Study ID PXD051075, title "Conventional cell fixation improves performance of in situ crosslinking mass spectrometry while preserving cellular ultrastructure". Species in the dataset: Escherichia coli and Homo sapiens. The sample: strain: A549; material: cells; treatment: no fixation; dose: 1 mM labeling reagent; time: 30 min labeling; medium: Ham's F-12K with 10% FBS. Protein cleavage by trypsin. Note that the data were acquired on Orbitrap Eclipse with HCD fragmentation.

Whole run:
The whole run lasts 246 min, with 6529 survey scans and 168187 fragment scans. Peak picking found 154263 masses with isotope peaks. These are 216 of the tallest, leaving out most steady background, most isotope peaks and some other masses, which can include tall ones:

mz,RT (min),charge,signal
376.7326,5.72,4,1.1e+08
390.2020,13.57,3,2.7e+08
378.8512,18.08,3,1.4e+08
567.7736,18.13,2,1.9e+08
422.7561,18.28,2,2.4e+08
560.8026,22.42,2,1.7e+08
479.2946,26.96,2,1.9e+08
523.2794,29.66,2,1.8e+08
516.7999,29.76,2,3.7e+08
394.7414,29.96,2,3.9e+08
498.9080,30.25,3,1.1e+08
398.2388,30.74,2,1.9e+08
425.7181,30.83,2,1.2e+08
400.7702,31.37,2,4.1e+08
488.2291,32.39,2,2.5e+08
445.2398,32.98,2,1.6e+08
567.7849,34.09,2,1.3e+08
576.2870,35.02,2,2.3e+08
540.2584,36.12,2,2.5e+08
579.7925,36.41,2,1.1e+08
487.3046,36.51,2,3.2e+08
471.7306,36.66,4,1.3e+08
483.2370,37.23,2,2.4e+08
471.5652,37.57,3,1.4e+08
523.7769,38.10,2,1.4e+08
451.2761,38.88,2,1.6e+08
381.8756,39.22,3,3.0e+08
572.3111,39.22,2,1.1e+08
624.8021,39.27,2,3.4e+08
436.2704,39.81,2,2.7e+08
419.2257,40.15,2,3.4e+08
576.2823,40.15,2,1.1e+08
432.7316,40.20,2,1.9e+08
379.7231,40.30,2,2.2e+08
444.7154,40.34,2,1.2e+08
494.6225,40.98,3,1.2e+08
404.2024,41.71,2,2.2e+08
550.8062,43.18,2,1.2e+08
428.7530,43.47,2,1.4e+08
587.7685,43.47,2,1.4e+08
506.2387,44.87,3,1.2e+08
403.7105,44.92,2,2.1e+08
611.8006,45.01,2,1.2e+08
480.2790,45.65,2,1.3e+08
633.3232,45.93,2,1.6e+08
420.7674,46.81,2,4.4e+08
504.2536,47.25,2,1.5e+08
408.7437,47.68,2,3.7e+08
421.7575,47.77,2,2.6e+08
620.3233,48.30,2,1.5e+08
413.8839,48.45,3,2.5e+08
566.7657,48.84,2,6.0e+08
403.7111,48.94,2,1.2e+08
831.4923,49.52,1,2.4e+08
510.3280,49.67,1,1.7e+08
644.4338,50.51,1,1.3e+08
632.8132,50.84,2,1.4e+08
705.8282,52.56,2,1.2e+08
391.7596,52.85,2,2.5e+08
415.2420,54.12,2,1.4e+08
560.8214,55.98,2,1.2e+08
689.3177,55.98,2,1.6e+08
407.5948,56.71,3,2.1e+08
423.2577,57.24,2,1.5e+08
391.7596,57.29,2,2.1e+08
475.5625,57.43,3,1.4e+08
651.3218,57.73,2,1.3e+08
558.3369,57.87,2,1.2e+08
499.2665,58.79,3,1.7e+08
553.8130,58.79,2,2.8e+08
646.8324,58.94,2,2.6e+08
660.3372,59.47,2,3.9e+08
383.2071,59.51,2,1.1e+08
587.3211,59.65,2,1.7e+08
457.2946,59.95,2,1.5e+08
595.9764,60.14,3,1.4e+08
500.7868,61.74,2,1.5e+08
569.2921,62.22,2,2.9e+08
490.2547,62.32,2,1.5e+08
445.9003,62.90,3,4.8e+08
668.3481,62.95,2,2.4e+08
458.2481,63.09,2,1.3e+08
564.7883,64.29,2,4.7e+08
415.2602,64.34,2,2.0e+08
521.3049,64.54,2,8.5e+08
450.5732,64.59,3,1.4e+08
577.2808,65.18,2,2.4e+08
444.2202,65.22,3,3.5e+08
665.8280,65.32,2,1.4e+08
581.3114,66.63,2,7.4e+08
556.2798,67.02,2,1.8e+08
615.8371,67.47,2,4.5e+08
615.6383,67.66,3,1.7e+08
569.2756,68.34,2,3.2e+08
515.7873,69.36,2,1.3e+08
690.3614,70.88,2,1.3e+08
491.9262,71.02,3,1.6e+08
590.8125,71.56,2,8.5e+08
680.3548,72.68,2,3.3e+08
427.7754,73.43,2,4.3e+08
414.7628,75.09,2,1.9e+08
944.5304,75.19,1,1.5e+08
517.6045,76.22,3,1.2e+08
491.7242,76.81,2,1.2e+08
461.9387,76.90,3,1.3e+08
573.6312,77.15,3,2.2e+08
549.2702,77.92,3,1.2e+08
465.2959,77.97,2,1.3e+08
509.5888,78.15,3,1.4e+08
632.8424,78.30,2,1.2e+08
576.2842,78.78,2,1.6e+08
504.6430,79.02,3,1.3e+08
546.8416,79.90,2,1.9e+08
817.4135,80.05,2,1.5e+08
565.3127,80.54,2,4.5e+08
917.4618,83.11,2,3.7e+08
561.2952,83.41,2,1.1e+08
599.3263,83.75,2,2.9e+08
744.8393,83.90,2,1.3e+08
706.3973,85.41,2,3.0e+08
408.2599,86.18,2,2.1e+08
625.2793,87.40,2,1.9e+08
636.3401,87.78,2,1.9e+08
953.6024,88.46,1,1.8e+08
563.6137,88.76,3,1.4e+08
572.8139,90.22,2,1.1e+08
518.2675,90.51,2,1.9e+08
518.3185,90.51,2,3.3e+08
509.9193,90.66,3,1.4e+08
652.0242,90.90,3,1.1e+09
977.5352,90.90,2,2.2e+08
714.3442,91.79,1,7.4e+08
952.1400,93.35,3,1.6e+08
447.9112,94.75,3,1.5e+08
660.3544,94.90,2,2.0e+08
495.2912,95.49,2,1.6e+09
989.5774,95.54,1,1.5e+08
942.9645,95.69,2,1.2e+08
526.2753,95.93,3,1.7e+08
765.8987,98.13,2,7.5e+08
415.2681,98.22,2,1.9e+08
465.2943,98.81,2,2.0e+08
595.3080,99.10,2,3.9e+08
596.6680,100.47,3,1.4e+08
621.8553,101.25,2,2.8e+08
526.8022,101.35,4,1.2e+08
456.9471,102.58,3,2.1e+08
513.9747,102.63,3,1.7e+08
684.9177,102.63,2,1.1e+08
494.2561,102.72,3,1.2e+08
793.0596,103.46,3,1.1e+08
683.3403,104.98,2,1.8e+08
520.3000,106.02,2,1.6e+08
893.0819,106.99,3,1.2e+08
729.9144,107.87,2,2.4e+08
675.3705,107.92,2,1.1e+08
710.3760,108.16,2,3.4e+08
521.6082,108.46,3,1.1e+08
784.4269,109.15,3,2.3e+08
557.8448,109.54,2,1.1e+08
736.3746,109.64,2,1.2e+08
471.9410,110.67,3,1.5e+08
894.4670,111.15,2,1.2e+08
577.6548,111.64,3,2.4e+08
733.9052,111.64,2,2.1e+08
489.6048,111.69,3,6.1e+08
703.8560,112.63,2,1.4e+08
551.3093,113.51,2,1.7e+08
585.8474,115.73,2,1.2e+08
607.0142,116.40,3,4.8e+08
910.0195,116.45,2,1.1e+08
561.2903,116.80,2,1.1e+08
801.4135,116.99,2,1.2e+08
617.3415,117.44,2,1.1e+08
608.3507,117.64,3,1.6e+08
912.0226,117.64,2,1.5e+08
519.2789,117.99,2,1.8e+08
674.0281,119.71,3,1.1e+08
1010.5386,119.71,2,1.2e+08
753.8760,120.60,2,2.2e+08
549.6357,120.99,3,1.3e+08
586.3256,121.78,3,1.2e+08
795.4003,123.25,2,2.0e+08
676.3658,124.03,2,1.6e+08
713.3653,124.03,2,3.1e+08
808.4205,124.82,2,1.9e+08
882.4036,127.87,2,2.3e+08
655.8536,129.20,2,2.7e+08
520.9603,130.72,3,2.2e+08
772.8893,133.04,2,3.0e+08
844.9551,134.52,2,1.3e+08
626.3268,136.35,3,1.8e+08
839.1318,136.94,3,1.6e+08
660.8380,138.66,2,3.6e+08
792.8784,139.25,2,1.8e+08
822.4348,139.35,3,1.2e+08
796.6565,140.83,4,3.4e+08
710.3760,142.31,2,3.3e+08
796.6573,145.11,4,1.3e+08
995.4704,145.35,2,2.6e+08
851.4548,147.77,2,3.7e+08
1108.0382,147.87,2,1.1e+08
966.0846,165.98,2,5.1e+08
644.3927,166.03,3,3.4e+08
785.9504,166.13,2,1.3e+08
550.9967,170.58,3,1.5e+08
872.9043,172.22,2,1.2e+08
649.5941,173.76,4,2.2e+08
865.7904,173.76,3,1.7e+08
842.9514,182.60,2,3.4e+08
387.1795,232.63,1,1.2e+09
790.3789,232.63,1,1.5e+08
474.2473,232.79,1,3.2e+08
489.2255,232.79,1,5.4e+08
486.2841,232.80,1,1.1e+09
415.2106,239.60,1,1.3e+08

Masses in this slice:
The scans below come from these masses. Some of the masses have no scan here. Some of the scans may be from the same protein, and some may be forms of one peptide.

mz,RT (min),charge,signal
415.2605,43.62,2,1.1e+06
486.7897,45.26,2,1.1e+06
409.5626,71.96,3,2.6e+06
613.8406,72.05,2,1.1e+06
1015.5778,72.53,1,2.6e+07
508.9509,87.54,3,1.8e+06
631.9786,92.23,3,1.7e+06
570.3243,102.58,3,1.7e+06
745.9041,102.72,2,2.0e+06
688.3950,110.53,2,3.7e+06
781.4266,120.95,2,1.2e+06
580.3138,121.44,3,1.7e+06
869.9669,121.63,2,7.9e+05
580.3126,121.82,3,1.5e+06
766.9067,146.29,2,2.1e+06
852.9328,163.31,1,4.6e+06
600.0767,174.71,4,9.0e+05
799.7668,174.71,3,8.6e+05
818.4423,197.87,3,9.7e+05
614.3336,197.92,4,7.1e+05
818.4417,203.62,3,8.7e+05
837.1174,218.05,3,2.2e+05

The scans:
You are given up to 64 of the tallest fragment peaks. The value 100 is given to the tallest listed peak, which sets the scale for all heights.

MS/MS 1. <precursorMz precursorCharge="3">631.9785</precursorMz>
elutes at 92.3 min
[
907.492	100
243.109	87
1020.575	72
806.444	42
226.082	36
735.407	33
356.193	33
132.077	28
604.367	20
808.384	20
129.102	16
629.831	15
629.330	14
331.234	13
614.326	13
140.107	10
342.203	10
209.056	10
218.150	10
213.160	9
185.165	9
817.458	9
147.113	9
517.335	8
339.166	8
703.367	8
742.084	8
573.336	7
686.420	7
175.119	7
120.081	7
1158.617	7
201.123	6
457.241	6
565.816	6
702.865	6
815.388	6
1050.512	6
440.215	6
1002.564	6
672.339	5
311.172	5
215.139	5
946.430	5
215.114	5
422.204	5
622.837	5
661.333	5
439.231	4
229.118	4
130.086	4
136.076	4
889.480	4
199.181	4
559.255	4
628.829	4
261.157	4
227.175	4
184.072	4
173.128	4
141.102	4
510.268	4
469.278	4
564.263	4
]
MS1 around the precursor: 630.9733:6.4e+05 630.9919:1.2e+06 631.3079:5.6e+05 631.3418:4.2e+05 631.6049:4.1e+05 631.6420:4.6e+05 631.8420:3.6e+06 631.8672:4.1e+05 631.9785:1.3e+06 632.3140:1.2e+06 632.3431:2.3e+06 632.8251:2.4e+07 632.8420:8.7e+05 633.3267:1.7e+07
Explained peaks: 147.113 y1 +K; 573.336 y4 +NK[Propionyl]Q; 686.420 y5 +I; 817.458 y6 +M; 815.388 b7; 946.430 b8 +M; 129.102 y1-H2O; 130.086 y1-NH3
Rank 1: NKEQLSDMMMINK[Propionyl]QK - weak
Source protein: Ras GTPase-activating-like protein IQGAP1 (IQGAP1, P46940), if the peptide is right

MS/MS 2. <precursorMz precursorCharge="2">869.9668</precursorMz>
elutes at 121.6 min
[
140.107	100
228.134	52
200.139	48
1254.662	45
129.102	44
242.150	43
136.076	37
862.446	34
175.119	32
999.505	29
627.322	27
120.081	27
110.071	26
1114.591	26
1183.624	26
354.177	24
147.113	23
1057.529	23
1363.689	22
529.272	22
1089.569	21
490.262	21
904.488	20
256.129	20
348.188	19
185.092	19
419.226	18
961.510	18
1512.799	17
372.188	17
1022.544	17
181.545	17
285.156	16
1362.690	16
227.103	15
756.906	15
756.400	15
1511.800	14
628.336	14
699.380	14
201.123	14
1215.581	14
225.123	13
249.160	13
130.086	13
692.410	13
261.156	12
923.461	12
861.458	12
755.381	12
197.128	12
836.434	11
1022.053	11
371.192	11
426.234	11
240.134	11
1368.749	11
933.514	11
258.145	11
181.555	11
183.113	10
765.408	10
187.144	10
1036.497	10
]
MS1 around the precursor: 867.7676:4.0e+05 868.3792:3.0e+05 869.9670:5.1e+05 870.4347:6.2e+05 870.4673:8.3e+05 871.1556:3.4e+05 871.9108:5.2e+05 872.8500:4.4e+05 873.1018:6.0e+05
Explained peaks: 147.113 y1 +K; 261.156 y2 +N; 348.188 y3 +S; 419.226 y4 +A; 490.262 y5 +A; 627.322 y6 +H; 755.381 y7 +Q; 999.505 y9 +ML; 1183.624 y10 +K[Propionyl]; 1254.662 y11 +A; 1511.800 y14 +GSI; 756.400 y14++; 228.134 b2 +NL; 285.156 b3 +G; 372.188 b4 +S; 129.102 y1-H2O; 130.086 y1-NH3; 354.177 b4-H2O; 200.139 a2; 861.458 precursor-NH3++; 240.134 int LGS-H2O; 258.145 int LGS; 110.071 immonium H; 756.906 y14++ iso1; 1512.799 y14 iso1
Rank 1: NLGSIAK[Propionyl]MLQHAASNK - strong
Source protein: Ras GTPase-activating-like protein IQGAP1 (IQGAP1, P46940)

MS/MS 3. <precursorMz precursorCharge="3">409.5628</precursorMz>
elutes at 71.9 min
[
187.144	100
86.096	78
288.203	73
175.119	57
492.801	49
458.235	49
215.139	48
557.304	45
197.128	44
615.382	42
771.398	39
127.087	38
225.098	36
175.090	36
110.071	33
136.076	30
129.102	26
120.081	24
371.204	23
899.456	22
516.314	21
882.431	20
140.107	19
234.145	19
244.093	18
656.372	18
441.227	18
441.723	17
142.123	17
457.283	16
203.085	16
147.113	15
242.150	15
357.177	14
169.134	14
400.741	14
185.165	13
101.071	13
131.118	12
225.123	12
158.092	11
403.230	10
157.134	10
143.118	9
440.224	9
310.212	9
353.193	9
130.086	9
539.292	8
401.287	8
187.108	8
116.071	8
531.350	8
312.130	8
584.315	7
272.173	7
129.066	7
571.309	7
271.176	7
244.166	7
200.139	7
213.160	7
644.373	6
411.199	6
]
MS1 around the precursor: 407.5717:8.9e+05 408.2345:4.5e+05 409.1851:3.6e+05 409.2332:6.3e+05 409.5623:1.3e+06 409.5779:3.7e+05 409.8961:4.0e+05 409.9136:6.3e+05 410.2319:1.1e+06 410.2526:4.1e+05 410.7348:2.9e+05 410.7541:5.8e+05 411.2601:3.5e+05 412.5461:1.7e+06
Explained peaks: 147.113 y1 +K; 234.145 y2 +S; 371.204 y3 +H; 458.235 y4 +S; 557.304 y5 +V; 656.372 y6 +V; 771.398 y7 +D; 899.456 y8 +Q; 215.139 b2 +IT; 571.309 b5 +LQD; 129.102 y1-H2O; 130.086 y1-NH3; 353.193 y3-H2O; 440.224 y4-H2O; 539.292 y5-H2O; 882.431 y8-NH3; 441.227 y8-H2O++; 441.723 y8-NH3++; 197.128 b2-H2O; 310.212 b3-H2O; 187.144 a2; 187.108 int VS; 225.098 int SH; 242.150 int LQ; 244.093 int QD; 312.130 int SHS; 357.177 int LQD; 411.199 int VSHS; 86.096 immonium L/I; 101.071 immonium Q; 110.071 immonium H
Rank 1: ITLQDVVSHSK - very strong
Source protein: Ras GTPase-activating-like protein IQGAP1 (IQGAP1, P46940)

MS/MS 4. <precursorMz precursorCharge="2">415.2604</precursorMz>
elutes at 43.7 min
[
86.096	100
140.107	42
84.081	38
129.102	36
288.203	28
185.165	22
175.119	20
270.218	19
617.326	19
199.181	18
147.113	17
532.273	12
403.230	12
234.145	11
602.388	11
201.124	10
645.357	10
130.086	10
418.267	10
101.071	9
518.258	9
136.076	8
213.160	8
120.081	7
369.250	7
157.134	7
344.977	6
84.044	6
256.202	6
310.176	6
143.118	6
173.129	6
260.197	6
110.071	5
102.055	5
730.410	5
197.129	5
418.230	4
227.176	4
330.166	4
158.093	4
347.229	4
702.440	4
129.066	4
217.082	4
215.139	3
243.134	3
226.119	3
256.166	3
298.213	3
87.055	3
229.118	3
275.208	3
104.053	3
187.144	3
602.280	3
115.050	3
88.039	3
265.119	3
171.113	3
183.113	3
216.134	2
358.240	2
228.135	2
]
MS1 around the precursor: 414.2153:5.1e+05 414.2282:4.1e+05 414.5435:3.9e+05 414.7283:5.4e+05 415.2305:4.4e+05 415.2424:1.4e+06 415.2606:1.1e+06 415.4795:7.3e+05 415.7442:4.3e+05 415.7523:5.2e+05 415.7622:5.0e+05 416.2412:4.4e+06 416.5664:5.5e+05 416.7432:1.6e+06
Explained peaks: 147.113 y1 +K; 234.145 y2 +S; 347.229 y3 +L; 418.267 y4 +A; 602.388 y5 +K[Propionyl]; 358.240 y6++ +L; 115.050 b2 +GG; 228.135 b3 +L; 129.102 y1-H2O; 130.086 y1-NH3; 216.134 y2-H2O; 201.124 y4-NH3++; 87.055 a2; 369.250 int LK[Propionyl]A; 84.081 immonium K-NH3; 86.096 immonium L/I
Rank 1: GGLK[Propionyl]ALSK - strong
Source protein: Ras GTPase-activating-like protein IQGAP1 (IQGAP1, P46940)

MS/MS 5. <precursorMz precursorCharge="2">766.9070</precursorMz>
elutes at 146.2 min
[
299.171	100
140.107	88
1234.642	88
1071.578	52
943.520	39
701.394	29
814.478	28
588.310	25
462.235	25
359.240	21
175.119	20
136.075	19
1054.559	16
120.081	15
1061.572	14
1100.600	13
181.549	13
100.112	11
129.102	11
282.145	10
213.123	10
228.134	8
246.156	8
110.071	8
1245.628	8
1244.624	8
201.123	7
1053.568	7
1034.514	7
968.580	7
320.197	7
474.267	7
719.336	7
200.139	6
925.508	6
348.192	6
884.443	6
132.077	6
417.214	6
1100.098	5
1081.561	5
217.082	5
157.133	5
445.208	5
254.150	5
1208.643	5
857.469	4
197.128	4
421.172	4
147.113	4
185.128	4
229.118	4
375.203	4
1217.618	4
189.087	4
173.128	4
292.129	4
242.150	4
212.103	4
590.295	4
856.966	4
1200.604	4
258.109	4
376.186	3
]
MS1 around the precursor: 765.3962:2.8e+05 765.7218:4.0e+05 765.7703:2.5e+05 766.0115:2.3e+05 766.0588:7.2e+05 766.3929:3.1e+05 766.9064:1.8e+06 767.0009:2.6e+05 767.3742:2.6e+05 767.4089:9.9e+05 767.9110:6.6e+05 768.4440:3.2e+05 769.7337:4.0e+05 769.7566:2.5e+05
Explained peaks: 175.119 y1 +R; 246.156 y2 +A; 359.240 y3 +I; 474.267 y4 +D; 588.310 y5 +N; 701.394 y6 +I; 814.478 y7 +L; 943.520 y8 +E; 1071.578 y9 +Q; 1234.642 y10 +Y; 299.171 b2 +NK[Propionyl]; 462.235 b3 +Y; 590.295 b4 +Q; 719.336 b5 +E; 925.508 y8-H2O; 1053.568 y9-H2O; 1054.559 y9-NH3; 1217.618 y10-NH3; 282.145 b2-NH3; 445.208 b3-NH3; 157.133 int IA-CO; 185.128 int IA; 200.139 int IN-CO; 201.123 int DI-CO; 228.134 int IN; 229.118 int DI; 258.109 int QE; 292.129 int YQ; 320.197 int K[Propionyl]Y-CO; 348.192 int K[Propionyl]Y; 421.172 int YQE; 136.075 immonium Y
Rank 1: NK[Propionyl]YQELINDIAR - strong
Source protein: Ras GTPase-activating-like protein IQGAP1 (IQGAP1, P46940)

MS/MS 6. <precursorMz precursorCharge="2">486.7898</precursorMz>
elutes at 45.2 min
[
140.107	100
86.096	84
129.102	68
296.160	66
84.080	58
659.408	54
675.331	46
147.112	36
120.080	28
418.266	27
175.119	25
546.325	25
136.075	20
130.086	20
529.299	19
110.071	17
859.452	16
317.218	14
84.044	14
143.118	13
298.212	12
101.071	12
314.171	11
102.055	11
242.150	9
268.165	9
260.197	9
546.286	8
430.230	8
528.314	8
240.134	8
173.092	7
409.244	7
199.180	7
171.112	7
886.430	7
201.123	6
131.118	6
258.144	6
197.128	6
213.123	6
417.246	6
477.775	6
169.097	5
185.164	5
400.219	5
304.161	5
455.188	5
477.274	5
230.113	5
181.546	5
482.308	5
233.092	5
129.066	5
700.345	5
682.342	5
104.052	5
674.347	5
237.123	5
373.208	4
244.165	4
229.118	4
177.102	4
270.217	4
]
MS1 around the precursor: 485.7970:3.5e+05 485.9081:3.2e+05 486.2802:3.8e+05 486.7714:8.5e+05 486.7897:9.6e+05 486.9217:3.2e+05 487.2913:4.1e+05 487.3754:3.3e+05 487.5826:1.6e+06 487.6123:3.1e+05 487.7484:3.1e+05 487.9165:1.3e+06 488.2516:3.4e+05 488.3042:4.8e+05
Explained peaks: 147.112 y1 +K; 260.197 y2 +L; 317.218 y3 +G; 418.266 y4 +T; 546.325 y5 +Q; 659.408 y6 +I; 314.171 b2 +EK[Propionyl]; 129.102 y1-H2O; 130.086 y1-NH3; 201.123 y4-NH3++; 528.314 y5-H2O; 529.299 y5-NH3; 296.160 b2-H2O; 409.244 b3-H2O; 102.055 a1; 400.219 int IQTG; 84.044 immonium E-H2O; 84.080 immonium K-NH3; 86.096 immonium L/I; 101.071 immonium Q
Rank 1: EK[Propionyl]IQTGLK - strong
Source protein: Ras GTPase-activating-like protein IQGAP1 (IQGAP1, P46940)

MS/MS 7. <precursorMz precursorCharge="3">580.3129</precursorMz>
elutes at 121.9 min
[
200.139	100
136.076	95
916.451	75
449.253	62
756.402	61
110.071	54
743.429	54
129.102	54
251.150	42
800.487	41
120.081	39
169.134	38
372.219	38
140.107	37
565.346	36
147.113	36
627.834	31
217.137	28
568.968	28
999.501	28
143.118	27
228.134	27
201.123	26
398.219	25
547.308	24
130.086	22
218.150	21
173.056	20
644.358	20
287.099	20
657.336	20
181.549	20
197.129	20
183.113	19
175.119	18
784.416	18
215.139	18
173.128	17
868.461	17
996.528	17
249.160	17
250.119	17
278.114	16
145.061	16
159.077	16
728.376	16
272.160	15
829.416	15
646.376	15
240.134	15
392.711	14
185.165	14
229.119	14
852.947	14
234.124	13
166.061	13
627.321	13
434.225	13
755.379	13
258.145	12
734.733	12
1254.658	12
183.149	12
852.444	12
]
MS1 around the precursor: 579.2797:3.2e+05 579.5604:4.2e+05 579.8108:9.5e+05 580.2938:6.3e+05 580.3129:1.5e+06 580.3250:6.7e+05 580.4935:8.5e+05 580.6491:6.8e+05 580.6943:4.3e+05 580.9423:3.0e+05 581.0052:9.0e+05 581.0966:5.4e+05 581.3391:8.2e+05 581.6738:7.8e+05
Explained peaks: 147.113 y1 +K; 627.321 y6; 755.379 y7 +Q; 868.461 y8 +L; 999.501 y9 +M; 1254.658 y11 +AK[Propionyl]; 627.834 y11++; 756.402 y14++ +GSI; 228.134 b2 +NL; 129.102 y1-H2O; 130.086 y1-NH3; 200.139 a2; 240.134 int LGS-H2O; 258.145 int LGS; 272.160 int SIA; 110.071 immonium H
Rank 1: NLGSIAK[Propionyl]MLQHAASNK - weak
Source protein: Ras GTPase-activating-like protein IQGAP1 (IQGAP1, P46940), if the peptide is right

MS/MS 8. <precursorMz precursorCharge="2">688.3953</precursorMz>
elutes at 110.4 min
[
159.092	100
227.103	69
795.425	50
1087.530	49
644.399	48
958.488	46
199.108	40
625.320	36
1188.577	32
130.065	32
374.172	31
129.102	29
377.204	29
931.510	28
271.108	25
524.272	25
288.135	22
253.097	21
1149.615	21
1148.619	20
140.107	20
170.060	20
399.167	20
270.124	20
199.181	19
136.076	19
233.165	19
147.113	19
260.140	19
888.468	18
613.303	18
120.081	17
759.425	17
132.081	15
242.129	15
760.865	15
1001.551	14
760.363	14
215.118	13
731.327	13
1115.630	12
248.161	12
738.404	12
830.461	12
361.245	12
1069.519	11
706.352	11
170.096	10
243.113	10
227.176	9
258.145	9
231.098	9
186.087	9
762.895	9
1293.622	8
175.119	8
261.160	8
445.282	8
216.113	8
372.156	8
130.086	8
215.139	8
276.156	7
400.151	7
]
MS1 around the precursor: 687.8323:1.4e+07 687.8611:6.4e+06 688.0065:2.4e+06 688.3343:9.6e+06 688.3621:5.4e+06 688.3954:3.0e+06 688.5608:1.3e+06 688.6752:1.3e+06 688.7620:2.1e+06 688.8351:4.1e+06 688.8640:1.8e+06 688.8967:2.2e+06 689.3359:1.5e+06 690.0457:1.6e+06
Explained peaks: 147.113 y1 +K; 759.425 y6; 830.461 y7 +A; 931.510 y8 +T; 1115.630 y9 +K[Propionyl]; 261.160 b2 +LF; 445.282 b3 +K[Propionyl]; 129.102 y1-H2O; 130.086 y1-NH3; 233.165 a2; 120.081 immonium F
Rank 1: LFK[Propionyl]TALQEEIK - very weak
Source protein: Ras GTPase-activating-like protein IQGAP1 (IQGAP1, P46940) (or a close relative), if the peptide is right

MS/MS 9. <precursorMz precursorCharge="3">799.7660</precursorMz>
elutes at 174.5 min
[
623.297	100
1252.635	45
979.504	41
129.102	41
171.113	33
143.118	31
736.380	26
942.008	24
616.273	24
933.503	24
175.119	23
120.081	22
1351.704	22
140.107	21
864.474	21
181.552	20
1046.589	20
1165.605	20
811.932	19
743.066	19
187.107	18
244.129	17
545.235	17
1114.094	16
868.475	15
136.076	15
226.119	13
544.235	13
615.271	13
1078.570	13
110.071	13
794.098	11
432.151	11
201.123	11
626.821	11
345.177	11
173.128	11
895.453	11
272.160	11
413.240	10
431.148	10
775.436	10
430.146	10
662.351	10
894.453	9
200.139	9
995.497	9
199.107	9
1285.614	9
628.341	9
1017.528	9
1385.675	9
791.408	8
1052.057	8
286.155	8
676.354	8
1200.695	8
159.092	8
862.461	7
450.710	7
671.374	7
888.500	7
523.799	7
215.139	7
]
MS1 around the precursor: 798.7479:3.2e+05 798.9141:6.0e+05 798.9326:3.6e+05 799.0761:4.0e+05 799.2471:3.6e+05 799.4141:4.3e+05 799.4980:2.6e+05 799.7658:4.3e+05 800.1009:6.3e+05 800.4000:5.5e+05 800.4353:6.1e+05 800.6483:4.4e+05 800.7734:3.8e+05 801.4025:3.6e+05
Explained peaks: 175.119 y1 +R; 623.297 y5; 736.380 y6 +I; 864.474 y7 +K; 979.504 y8 +D; 1078.570 y9 +V; 1165.605 y10 +S; 1252.635 y11 +S; 626.821 y11++; 1351.704 y12 +V; 676.354 y12++; 811.932 y15++ +SAI; 868.475 y16++ +L; 942.008 y17++ +F; 1114.094 y20++ +TDK; 743.066 y20+++; 171.113 b2 +AV; 272.160 b3 +T; 662.351 b6 +DKF; 775.436 b7 +L; 862.461 b8 +S; 933.503 b9 +A; 1046.589 b10 +I; 523.799 b10++; 143.118 a2; 794.098 precursor-NH3+++; 173.128 int VT-CO; 187.107 int VS; 201.123 int VT; 244.129 int DK; 345.177 int TDK; 120.081 immonium F; 136.076 immonium Y
Rank 1: AVTDKFLSAIVSSVDKIPYGMR - very strong
Source protein: Ras GTPase-activating-like protein IQGAP1 (IQGAP1, P46940)

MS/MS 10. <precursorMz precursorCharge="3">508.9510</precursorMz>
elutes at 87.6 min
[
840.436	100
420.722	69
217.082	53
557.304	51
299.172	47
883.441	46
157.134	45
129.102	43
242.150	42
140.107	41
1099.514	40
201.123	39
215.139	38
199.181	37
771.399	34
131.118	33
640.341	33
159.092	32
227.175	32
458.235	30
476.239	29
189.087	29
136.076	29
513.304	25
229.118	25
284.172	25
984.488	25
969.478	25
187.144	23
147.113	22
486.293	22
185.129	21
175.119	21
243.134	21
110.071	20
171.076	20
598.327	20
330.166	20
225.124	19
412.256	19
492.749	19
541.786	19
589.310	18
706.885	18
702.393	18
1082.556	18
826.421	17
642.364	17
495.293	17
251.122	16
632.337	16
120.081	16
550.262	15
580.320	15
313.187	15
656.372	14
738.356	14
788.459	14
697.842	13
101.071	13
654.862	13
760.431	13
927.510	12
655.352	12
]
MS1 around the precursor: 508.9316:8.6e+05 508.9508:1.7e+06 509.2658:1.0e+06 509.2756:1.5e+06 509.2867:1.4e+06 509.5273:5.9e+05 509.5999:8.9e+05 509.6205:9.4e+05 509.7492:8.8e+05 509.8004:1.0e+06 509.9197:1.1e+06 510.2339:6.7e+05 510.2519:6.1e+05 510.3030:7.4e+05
Relative to scan 3, the neutral mass is about 298.16 Da heavier. Shared peaks include that scan's y1, y4, y5, y6 and y7. Moved by the same mass: that scan's b2 to 513.304 (b4 here).
Explained peaks: 147.113 y1 +K; 458.235 y4 +SHS; 557.304 y5 +V; 656.372 y6 +V; 771.399 y7 +D; 299.172 b2 +NK[Propionyl]; 412.256 b3 +I; 513.304 b4 +T; 129.102 y1-H2O; 495.293 b4-H2O; 101.071 immonium Q; 110.071 immonium H
Rank 1: NK[Propionyl]ITLQDVVSHSK - strong
Source protein: Ras GTPase-activating-like protein IQGAP1 (IQGAP1, P46940)

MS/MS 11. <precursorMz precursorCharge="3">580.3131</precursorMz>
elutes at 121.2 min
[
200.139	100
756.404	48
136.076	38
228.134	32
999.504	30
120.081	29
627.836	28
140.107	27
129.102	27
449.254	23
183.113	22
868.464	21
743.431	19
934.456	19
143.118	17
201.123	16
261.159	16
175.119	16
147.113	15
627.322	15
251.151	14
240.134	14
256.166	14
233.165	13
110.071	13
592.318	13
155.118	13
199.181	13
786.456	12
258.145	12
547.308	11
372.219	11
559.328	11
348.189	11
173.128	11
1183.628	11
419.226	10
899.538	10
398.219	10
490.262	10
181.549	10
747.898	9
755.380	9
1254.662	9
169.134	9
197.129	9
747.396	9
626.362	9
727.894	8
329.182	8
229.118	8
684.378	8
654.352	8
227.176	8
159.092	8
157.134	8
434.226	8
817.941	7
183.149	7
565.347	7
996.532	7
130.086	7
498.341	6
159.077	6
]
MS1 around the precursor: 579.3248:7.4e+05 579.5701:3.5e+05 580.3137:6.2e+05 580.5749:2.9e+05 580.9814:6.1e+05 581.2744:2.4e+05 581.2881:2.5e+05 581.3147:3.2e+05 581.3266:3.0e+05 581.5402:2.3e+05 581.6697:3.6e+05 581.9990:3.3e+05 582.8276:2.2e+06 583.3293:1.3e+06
The same neutral mass as scan 2, in a different charge state and at about the same time. Recurring here: that scan's y4, y5, y6, y7, y9, y10, y11 and y14++.
Explained peaks: 147.113 y1 +K; 261.159 y2 +N; 348.189 y3 +S; 419.226 y4 +A; 490.262 y5 +A; 627.322 y6 +H; 755.380 y7 +Q; 868.464 y8 +L; 999.504 y9 +M; 1183.628 y10 +K[Propionyl]; 592.318 y10++; 1254.662 y11 +A; 627.836 y11++; 684.378 y12++ +I; 727.894 y13++ +S; 756.404 y14++ +G; 228.134 b2 +NL; 129.102 y1-H2O; 130.086 y1-NH3; 747.396 y14-H2O++; 747.898 y14-NH3++; 200.139 a2; 159.077 int AS; 173.128 int SI-CO; 183.113 int SI-H2O; 201.123 int SI; 240.134 int LGS-H2O; 256.166 int AK[Propionyl]; 258.145 int LGS; 329.182 int GSIA; 110.071 immonium H
Rank 1: NLGSIAK[Propionyl]MLQHAASNK - strong
Source protein: Ras GTPase-activating-like protein IQGAP1 (IQGAP1, P46940)

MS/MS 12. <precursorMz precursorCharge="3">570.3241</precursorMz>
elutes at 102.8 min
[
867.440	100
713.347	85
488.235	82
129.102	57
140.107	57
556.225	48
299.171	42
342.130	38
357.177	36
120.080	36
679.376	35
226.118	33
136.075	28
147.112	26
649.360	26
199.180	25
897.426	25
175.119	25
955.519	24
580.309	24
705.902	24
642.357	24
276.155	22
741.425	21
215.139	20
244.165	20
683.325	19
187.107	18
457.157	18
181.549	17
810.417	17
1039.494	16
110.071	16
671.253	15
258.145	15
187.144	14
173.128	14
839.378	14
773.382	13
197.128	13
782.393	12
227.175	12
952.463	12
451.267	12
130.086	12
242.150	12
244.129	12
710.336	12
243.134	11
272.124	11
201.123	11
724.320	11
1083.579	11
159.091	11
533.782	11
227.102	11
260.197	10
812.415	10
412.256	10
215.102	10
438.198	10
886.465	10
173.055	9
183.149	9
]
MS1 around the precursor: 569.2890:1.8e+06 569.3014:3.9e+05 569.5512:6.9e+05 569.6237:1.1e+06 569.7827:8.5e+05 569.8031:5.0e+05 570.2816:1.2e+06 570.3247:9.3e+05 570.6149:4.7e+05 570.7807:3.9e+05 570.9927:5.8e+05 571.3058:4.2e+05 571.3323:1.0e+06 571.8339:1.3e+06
Compared with scan 10, this peptide measures about 184.12 Da heavier. Recurring here: scan 10's b2, b3 and y1. Shifted by that mass: scan 10's y4 to 642.357 (y5 here), y5 to 741.425 (y6 here), y7 to 955.519 (y8 here).
Explained peaks: 147.112 y1 +K; 642.357 y5; 741.425 y6 +V; 955.519 y8 +DV; 1083.579 y9 +Q; 649.360 y11++ +TL; 705.902 y12++ +I; 299.171 b2 +NK[Propionyl]; 412.256 b3 +I; 129.102 y1-H2O; 130.086 y1-NH3; 201.123 y3-NH3++; 533.782 y9-NH3++; 110.071 immonium H
Rank 1: NK[Propionyl]ITLQDVVSHSK[Propionyl]K - strong
Source protein: Ras GTPase-activating-like protein IQGAP1 (IQGAP1, P46940)

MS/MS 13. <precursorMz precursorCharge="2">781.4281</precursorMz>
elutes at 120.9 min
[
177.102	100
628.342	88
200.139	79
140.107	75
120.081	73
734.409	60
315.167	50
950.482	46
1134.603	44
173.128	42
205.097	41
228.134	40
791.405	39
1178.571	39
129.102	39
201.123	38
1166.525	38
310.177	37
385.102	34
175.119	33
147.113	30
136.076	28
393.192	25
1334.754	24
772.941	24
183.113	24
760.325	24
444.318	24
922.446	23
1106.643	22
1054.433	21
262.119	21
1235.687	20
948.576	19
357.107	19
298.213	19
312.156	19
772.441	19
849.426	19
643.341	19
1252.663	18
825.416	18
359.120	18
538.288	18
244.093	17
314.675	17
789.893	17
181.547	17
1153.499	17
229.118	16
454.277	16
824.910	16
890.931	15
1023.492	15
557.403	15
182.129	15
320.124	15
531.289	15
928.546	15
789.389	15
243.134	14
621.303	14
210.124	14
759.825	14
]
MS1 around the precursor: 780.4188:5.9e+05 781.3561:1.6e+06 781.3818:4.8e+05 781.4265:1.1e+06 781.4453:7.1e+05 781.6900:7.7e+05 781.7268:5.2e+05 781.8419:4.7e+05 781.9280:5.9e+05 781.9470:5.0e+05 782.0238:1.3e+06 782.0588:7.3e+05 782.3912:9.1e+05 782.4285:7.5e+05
Explained peaks: 147.113 y1 +K; 310.177 y2 +Y; 538.288 y4 +DI; 734.409 y6 +PV; 950.482 y8 +TD; 1134.603 y9 +K[Propionyl]; 201.123 b2 +SL; 315.167 b3 +N; 129.102 y1-H2O; 183.113 b2-H2O; 173.128 a2; 312.156 int DPV; 136.076 immonium Y
Rank 1: SLNIK[Propionyl]TDPVDIYK - strong
Source protein: Ras GTPase-activating-like protein IQGAP1 (IQGAP1, P46940)

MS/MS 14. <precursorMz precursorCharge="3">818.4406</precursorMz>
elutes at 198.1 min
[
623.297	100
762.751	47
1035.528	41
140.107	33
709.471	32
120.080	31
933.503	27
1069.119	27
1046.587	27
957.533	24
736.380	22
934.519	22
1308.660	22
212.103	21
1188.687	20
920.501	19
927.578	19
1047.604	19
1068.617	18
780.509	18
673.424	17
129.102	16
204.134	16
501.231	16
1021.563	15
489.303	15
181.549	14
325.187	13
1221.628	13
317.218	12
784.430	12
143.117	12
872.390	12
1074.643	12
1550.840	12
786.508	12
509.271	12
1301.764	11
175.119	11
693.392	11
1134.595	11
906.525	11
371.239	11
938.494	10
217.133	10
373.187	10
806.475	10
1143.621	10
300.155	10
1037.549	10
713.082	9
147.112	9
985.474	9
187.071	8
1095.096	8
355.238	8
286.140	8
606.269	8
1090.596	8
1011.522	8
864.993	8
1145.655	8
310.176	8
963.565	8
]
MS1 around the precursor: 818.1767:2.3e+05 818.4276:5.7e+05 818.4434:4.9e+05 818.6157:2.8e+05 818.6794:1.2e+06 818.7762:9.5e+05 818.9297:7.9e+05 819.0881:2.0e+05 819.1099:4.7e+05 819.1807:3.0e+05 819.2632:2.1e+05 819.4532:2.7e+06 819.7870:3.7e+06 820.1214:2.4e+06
Explained peaks: 175.119 y1 +R; 623.297 y5; 736.380 y6 +I; 920.501 y7 +K[Propionyl]; 1035.528 y8 +D; 1134.595 y9 +V; 1221.628 y10 +S; 1308.660 y11 +S; 933.503 b9; 1046.587 b10 +I; 1145.655 b11 +V; 606.269 y5-NH3; 1037.549 b19-NH3++; 143.117 a2; 120.080 immonium F
Rank 1: AVTDKFLSAIVSSVDK[Propionyl]IPYGMR - weak
Source protein: Ras GTPase-activating-like protein IQGAP1 (IQGAP1, P46940), if the peptide is right

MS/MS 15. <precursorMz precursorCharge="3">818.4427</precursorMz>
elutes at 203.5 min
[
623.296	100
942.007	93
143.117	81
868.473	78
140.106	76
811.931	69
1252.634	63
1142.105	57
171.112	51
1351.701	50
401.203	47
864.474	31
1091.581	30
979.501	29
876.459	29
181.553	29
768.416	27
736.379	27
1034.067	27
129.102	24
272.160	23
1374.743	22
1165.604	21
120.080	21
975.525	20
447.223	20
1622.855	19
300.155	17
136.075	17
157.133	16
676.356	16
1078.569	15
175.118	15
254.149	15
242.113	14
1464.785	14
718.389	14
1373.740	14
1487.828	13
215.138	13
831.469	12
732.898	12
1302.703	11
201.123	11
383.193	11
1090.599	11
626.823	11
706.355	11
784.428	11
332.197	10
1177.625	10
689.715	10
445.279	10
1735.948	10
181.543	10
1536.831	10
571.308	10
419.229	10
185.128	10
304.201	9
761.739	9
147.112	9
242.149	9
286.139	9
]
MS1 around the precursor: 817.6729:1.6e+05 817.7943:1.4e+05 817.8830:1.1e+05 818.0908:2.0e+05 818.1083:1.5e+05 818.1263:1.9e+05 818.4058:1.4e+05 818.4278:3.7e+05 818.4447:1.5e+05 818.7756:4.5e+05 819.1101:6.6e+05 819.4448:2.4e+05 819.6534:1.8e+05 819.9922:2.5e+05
Against scan 9, this peptide measures about 56.03 Da heavier. The peaks in common include that scan's y10, y11, y11++, y12, y12++, y15++, y16++ and y17++. Moved by the same mass, divided by the ion's charge: that scan's y20++ to 1142.105, y20+++ to 761.739.
Explained peaks: 175.118 y1 +R; 623.296 y5; 736.379 y6 +I; 864.474 y7 +K; 979.501 y8 +D; 1078.569 y9 +V; 1165.604 y10 +S; 1252.634 y11 +S; 626.823 y11++; 1351.701 y12 +V; 676.356 y12++; 1464.785 y13 +I; 732.898 y13++; 768.416 y14++ +A; 1622.855 y15 +S; 811.931 y15++; 1735.948 y16 +L; 868.473 y16++; 942.007 y17++ +F; 1034.067 y18++ +K[Propionyl]; 1091.581 y19++ +D; 1142.105 y20++ +T; 761.739 y20+++; 171.112 b2 +AV; 272.160 b3 +T; 571.308 b5 +DK[Propionyl]; 254.149 b3-H2O; 143.117 a2; 157.133 int AI-CO; 185.128 int AI; 201.123 int VT; 300.155 int DK[Propionyl]; 304.201 int K[Propionyl]F-CO; 332.197 int K[Propionyl]F; 383.193 int TDK[Propionyl]-H2O; 401.203 int TDK[Propionyl]; 419.229 int FLSA; 445.279 int K[Propionyl]FL; 447.223 int DK[Propionyl]F; 120.080 immonium F; 136.075 immonium Y
Rank 1: AVTDK[Propionyl]FLSAIVSSVDKIPYGMR - strong
Source protein: Ras GTPase-activating-like protein IQGAP1 (IQGAP1, P46940)

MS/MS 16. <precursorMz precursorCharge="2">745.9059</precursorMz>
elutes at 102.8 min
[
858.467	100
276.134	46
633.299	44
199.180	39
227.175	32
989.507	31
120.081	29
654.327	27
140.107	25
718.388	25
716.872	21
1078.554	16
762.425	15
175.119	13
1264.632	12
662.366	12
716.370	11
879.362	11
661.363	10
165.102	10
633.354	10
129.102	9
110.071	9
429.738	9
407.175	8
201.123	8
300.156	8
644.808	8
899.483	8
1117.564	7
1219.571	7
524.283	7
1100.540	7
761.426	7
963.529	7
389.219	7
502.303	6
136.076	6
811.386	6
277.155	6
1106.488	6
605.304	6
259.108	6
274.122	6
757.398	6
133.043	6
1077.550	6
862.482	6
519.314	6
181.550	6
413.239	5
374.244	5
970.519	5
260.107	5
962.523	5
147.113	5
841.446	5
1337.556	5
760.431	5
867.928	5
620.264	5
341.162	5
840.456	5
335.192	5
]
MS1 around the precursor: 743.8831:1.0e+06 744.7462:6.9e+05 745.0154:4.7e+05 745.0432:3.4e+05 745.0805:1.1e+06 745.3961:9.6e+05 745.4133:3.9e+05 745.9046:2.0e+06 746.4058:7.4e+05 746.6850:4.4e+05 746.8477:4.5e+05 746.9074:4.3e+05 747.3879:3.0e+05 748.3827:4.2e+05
Explained peaks: 147.113 y1 +K; 335.192 y3 +ST; 519.314 y4 +K[Propionyl]; 429.738 y7++ +PQN; 989.507 y8 +M; 1117.564 y9 +Q; 1264.632 y10 +F; 227.175 b2 +LI; 374.244 b3 +F; 502.303 b4 +Q; 129.102 y1-H2O; 841.446 y7-NH3; 1100.540 y9-NH3; 199.180 a2; 389.219 int IFQ; 407.175 int FQM; 524.283 int PQNK[Propionyl]; 120.081 immonium F
Rank 1: LIFQMPQNK[Propionyl]STK - strong
Source protein: Ras GTPase-activating-like protein IQGAP1 (IQGAP1, P46940) (or a close relative)

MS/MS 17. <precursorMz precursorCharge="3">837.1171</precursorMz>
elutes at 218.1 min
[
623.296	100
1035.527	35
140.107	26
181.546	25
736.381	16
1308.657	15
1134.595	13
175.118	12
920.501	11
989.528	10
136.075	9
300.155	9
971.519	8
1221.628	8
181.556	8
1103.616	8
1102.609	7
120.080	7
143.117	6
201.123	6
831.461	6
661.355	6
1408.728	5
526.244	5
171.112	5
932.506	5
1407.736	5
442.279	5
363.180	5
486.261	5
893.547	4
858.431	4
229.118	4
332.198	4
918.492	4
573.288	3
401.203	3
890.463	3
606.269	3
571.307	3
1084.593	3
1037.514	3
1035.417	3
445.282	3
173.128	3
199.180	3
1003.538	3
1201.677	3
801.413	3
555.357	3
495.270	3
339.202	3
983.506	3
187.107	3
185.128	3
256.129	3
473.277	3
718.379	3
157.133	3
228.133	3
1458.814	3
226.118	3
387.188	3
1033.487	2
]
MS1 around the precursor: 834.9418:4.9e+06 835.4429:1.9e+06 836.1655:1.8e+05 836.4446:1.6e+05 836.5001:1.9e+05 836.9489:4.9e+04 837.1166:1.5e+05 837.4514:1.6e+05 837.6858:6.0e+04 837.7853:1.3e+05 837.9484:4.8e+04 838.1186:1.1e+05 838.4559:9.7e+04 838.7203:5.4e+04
Compared with scan 15, this peptide measures about 56.02 Da heavier. The peaks in common include scan 15's b2, b5, y1, y5 and y6. Moved by the same mass: that scan's y7 to 920.501, y8 to 1035.527, y9 to 1134.595, y10 to 1221.628, y11 to 1308.657.
Explained peaks: 175.118 y1 +R; 363.180 y3 +GM; 526.244 y4 +Y; 623.296 y5 +P; 736.381 y6 +I; 920.501 y7 +K[Propionyl]; 1035.527 y8 +D; 1134.595 y9 +V; 1221.628 y10 +S; 1308.657 y11 +S; 1407.736 y12 +V; 171.112 b2 +AV; 387.188 b4 +TD; 571.307 b5 +K[Propionyl]; 718.379 b6 +F; 831.461 b7 +L; 918.492 b8 +S; 989.528 b9 +A; 495.270 b9++; 1102.609 b10 +I; 1201.677 b11 +V; 606.269 y5-NH3; 971.519 b9-H2O; 486.261 b9-H2O++; 1084.593 b10-H2O; 143.117 a2; 157.133 int AI-CO; 173.128 int VT-CO; 185.128 int AI; 187.107 int VS; 201.123 int VT; 300.155 int DK[Propionyl]; 332.198 int K[Propionyl]F; 401.203 int TDK[Propionyl]; 445.282 int K[Propionyl]FL; 120.080 immonium F; 136.075 immonium Y; 1103.616 b10 iso1; 1408.728 y12 iso1
Rank 1: AVTDK[Propionyl]FLSAIVSSVDK[Propionyl]IPYGMR - strong
Source protein: Ras GTPase-activating-like protein IQGAP1 (IQGAP1, P46940)

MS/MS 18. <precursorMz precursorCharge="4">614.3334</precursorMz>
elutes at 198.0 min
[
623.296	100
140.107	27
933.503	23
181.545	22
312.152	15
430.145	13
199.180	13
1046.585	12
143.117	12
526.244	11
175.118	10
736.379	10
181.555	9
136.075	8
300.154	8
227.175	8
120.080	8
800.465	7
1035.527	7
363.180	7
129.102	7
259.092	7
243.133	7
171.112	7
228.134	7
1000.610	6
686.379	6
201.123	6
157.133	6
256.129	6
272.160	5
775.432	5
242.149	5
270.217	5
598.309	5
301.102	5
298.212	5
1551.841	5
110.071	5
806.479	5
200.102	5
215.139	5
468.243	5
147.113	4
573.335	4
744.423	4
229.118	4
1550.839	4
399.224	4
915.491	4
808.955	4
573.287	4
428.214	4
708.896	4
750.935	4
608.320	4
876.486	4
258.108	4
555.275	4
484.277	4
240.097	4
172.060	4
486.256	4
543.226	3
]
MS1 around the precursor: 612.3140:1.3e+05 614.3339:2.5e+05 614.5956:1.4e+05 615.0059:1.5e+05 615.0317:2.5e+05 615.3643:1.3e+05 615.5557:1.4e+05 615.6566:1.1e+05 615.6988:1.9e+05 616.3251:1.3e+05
Explained peaks: 175.118 y1 +R; 363.180 y3 +GM; 526.244 y4 +Y; 623.296 y5 +P; 312.152 y5++; 736.379 y6 +I; 1035.527 y8 +DK[Propionyl]; 171.112 b2 +AV; 272.160 b3 +T; 775.432 b7; 933.503 b9 +SA; 1046.585 b10 +I; 573.335 b11++ +V; 915.491 b9-H2O; 143.117 a2; 201.123 int VT; 270.217 int K[Propionyl]I-CO; 298.212 int K[Propionyl]I; 300.154 int DK[Propionyl]; 399.224 int VDK[Propionyl]; 486.256 int SVDK[Propionyl]; 120.080 immonium F; 136.075 immonium Y
Rank 1: AVTDKFLSAIVSSVDK[Propionyl]IPYGMR with an M+1 precursor - strong
Source protein: Ras GTPase-activating-like protein IQGAP1 (IQGAP1, P46940)

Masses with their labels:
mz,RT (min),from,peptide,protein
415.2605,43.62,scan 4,GGLK[Propionyl]ALSK,IQGAP1
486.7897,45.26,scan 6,EK[Propionyl]IQTGLK,IQGAP1
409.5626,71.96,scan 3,ITLQDVVSHSK,IQGAP1
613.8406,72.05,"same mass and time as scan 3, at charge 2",ITLQDVVSHSK,IQGAP1
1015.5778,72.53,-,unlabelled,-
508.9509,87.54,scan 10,NK[Propionyl]ITLQDVVSHSK,IQGAP1
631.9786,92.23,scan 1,NKEQLSDMMMINK[Propionyl]QK (only a guess),"IQGAP1, if the peptide is right"
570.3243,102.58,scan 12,NK[Propionyl]ITLQDVVSHSK[Propionyl]K,IQGAP1
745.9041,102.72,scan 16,LIFQMPQNK[Propionyl]STK,IQGAP1 (or a close relative)
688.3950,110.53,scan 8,LFK[Propionyl]TALQEEIK (only a guess),"IQGAP1 (or a close relative), if the peptide is right"
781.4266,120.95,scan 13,SLNIK[Propionyl]TDPVDIYK,IQGAP1
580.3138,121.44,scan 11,NLGSIAK[Propionyl]MLQHAASNK,IQGAP1
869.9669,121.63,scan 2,NLGSIAK[Propionyl]MLQHAASNK,IQGAP1
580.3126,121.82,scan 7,NLGSIAK[Propionyl]MLQHAASNK (only a guess),"IQGAP1, if the peptide is right"
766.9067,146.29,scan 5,NK[Propionyl]YQELINDIAR,IQGAP1
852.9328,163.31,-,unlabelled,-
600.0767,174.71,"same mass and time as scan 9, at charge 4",AVTDKFLSAIVSSVDKIPYGMR,IQGAP1
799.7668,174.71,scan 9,AVTDKFLSAIVSSVDKIPYGMR,IQGAP1
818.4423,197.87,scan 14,AVTDKFLSAIVSSVDK[Propionyl]IPYGMR (only a guess),"IQGAP1, if the peptide is right"
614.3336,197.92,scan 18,AVTDKFLSAIVSSVDK[Propionyl]IPYGMR with an M+1 precursor,IQGAP1
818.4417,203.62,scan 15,AVTDK[Propionyl]FLSAIVSSVDKIPYGMR,IQGAP1
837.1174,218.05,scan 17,AVTDK[Propionyl]FLSAIVSSVDK[Propionyl]IPYGMR,IQGAP1

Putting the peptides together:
- Scans 2, 3, 4, 5, 6, 9, 10, 11, 12, 13, 15, 16, 17 and 18: 10 peptides of Ras GTPase-activating-like protein IQGAP1 (IQGAP1, P46940). These scans cover residues 923-936, 956-963, 989-1000, 1084-1096, 1140-1161, 1224-1239, 1457-1464 and 1476-1487 of its 1657 residues. 1 of the peptides could also come from a close relative. Scans 1, 7, 8 and 14 may belong here too.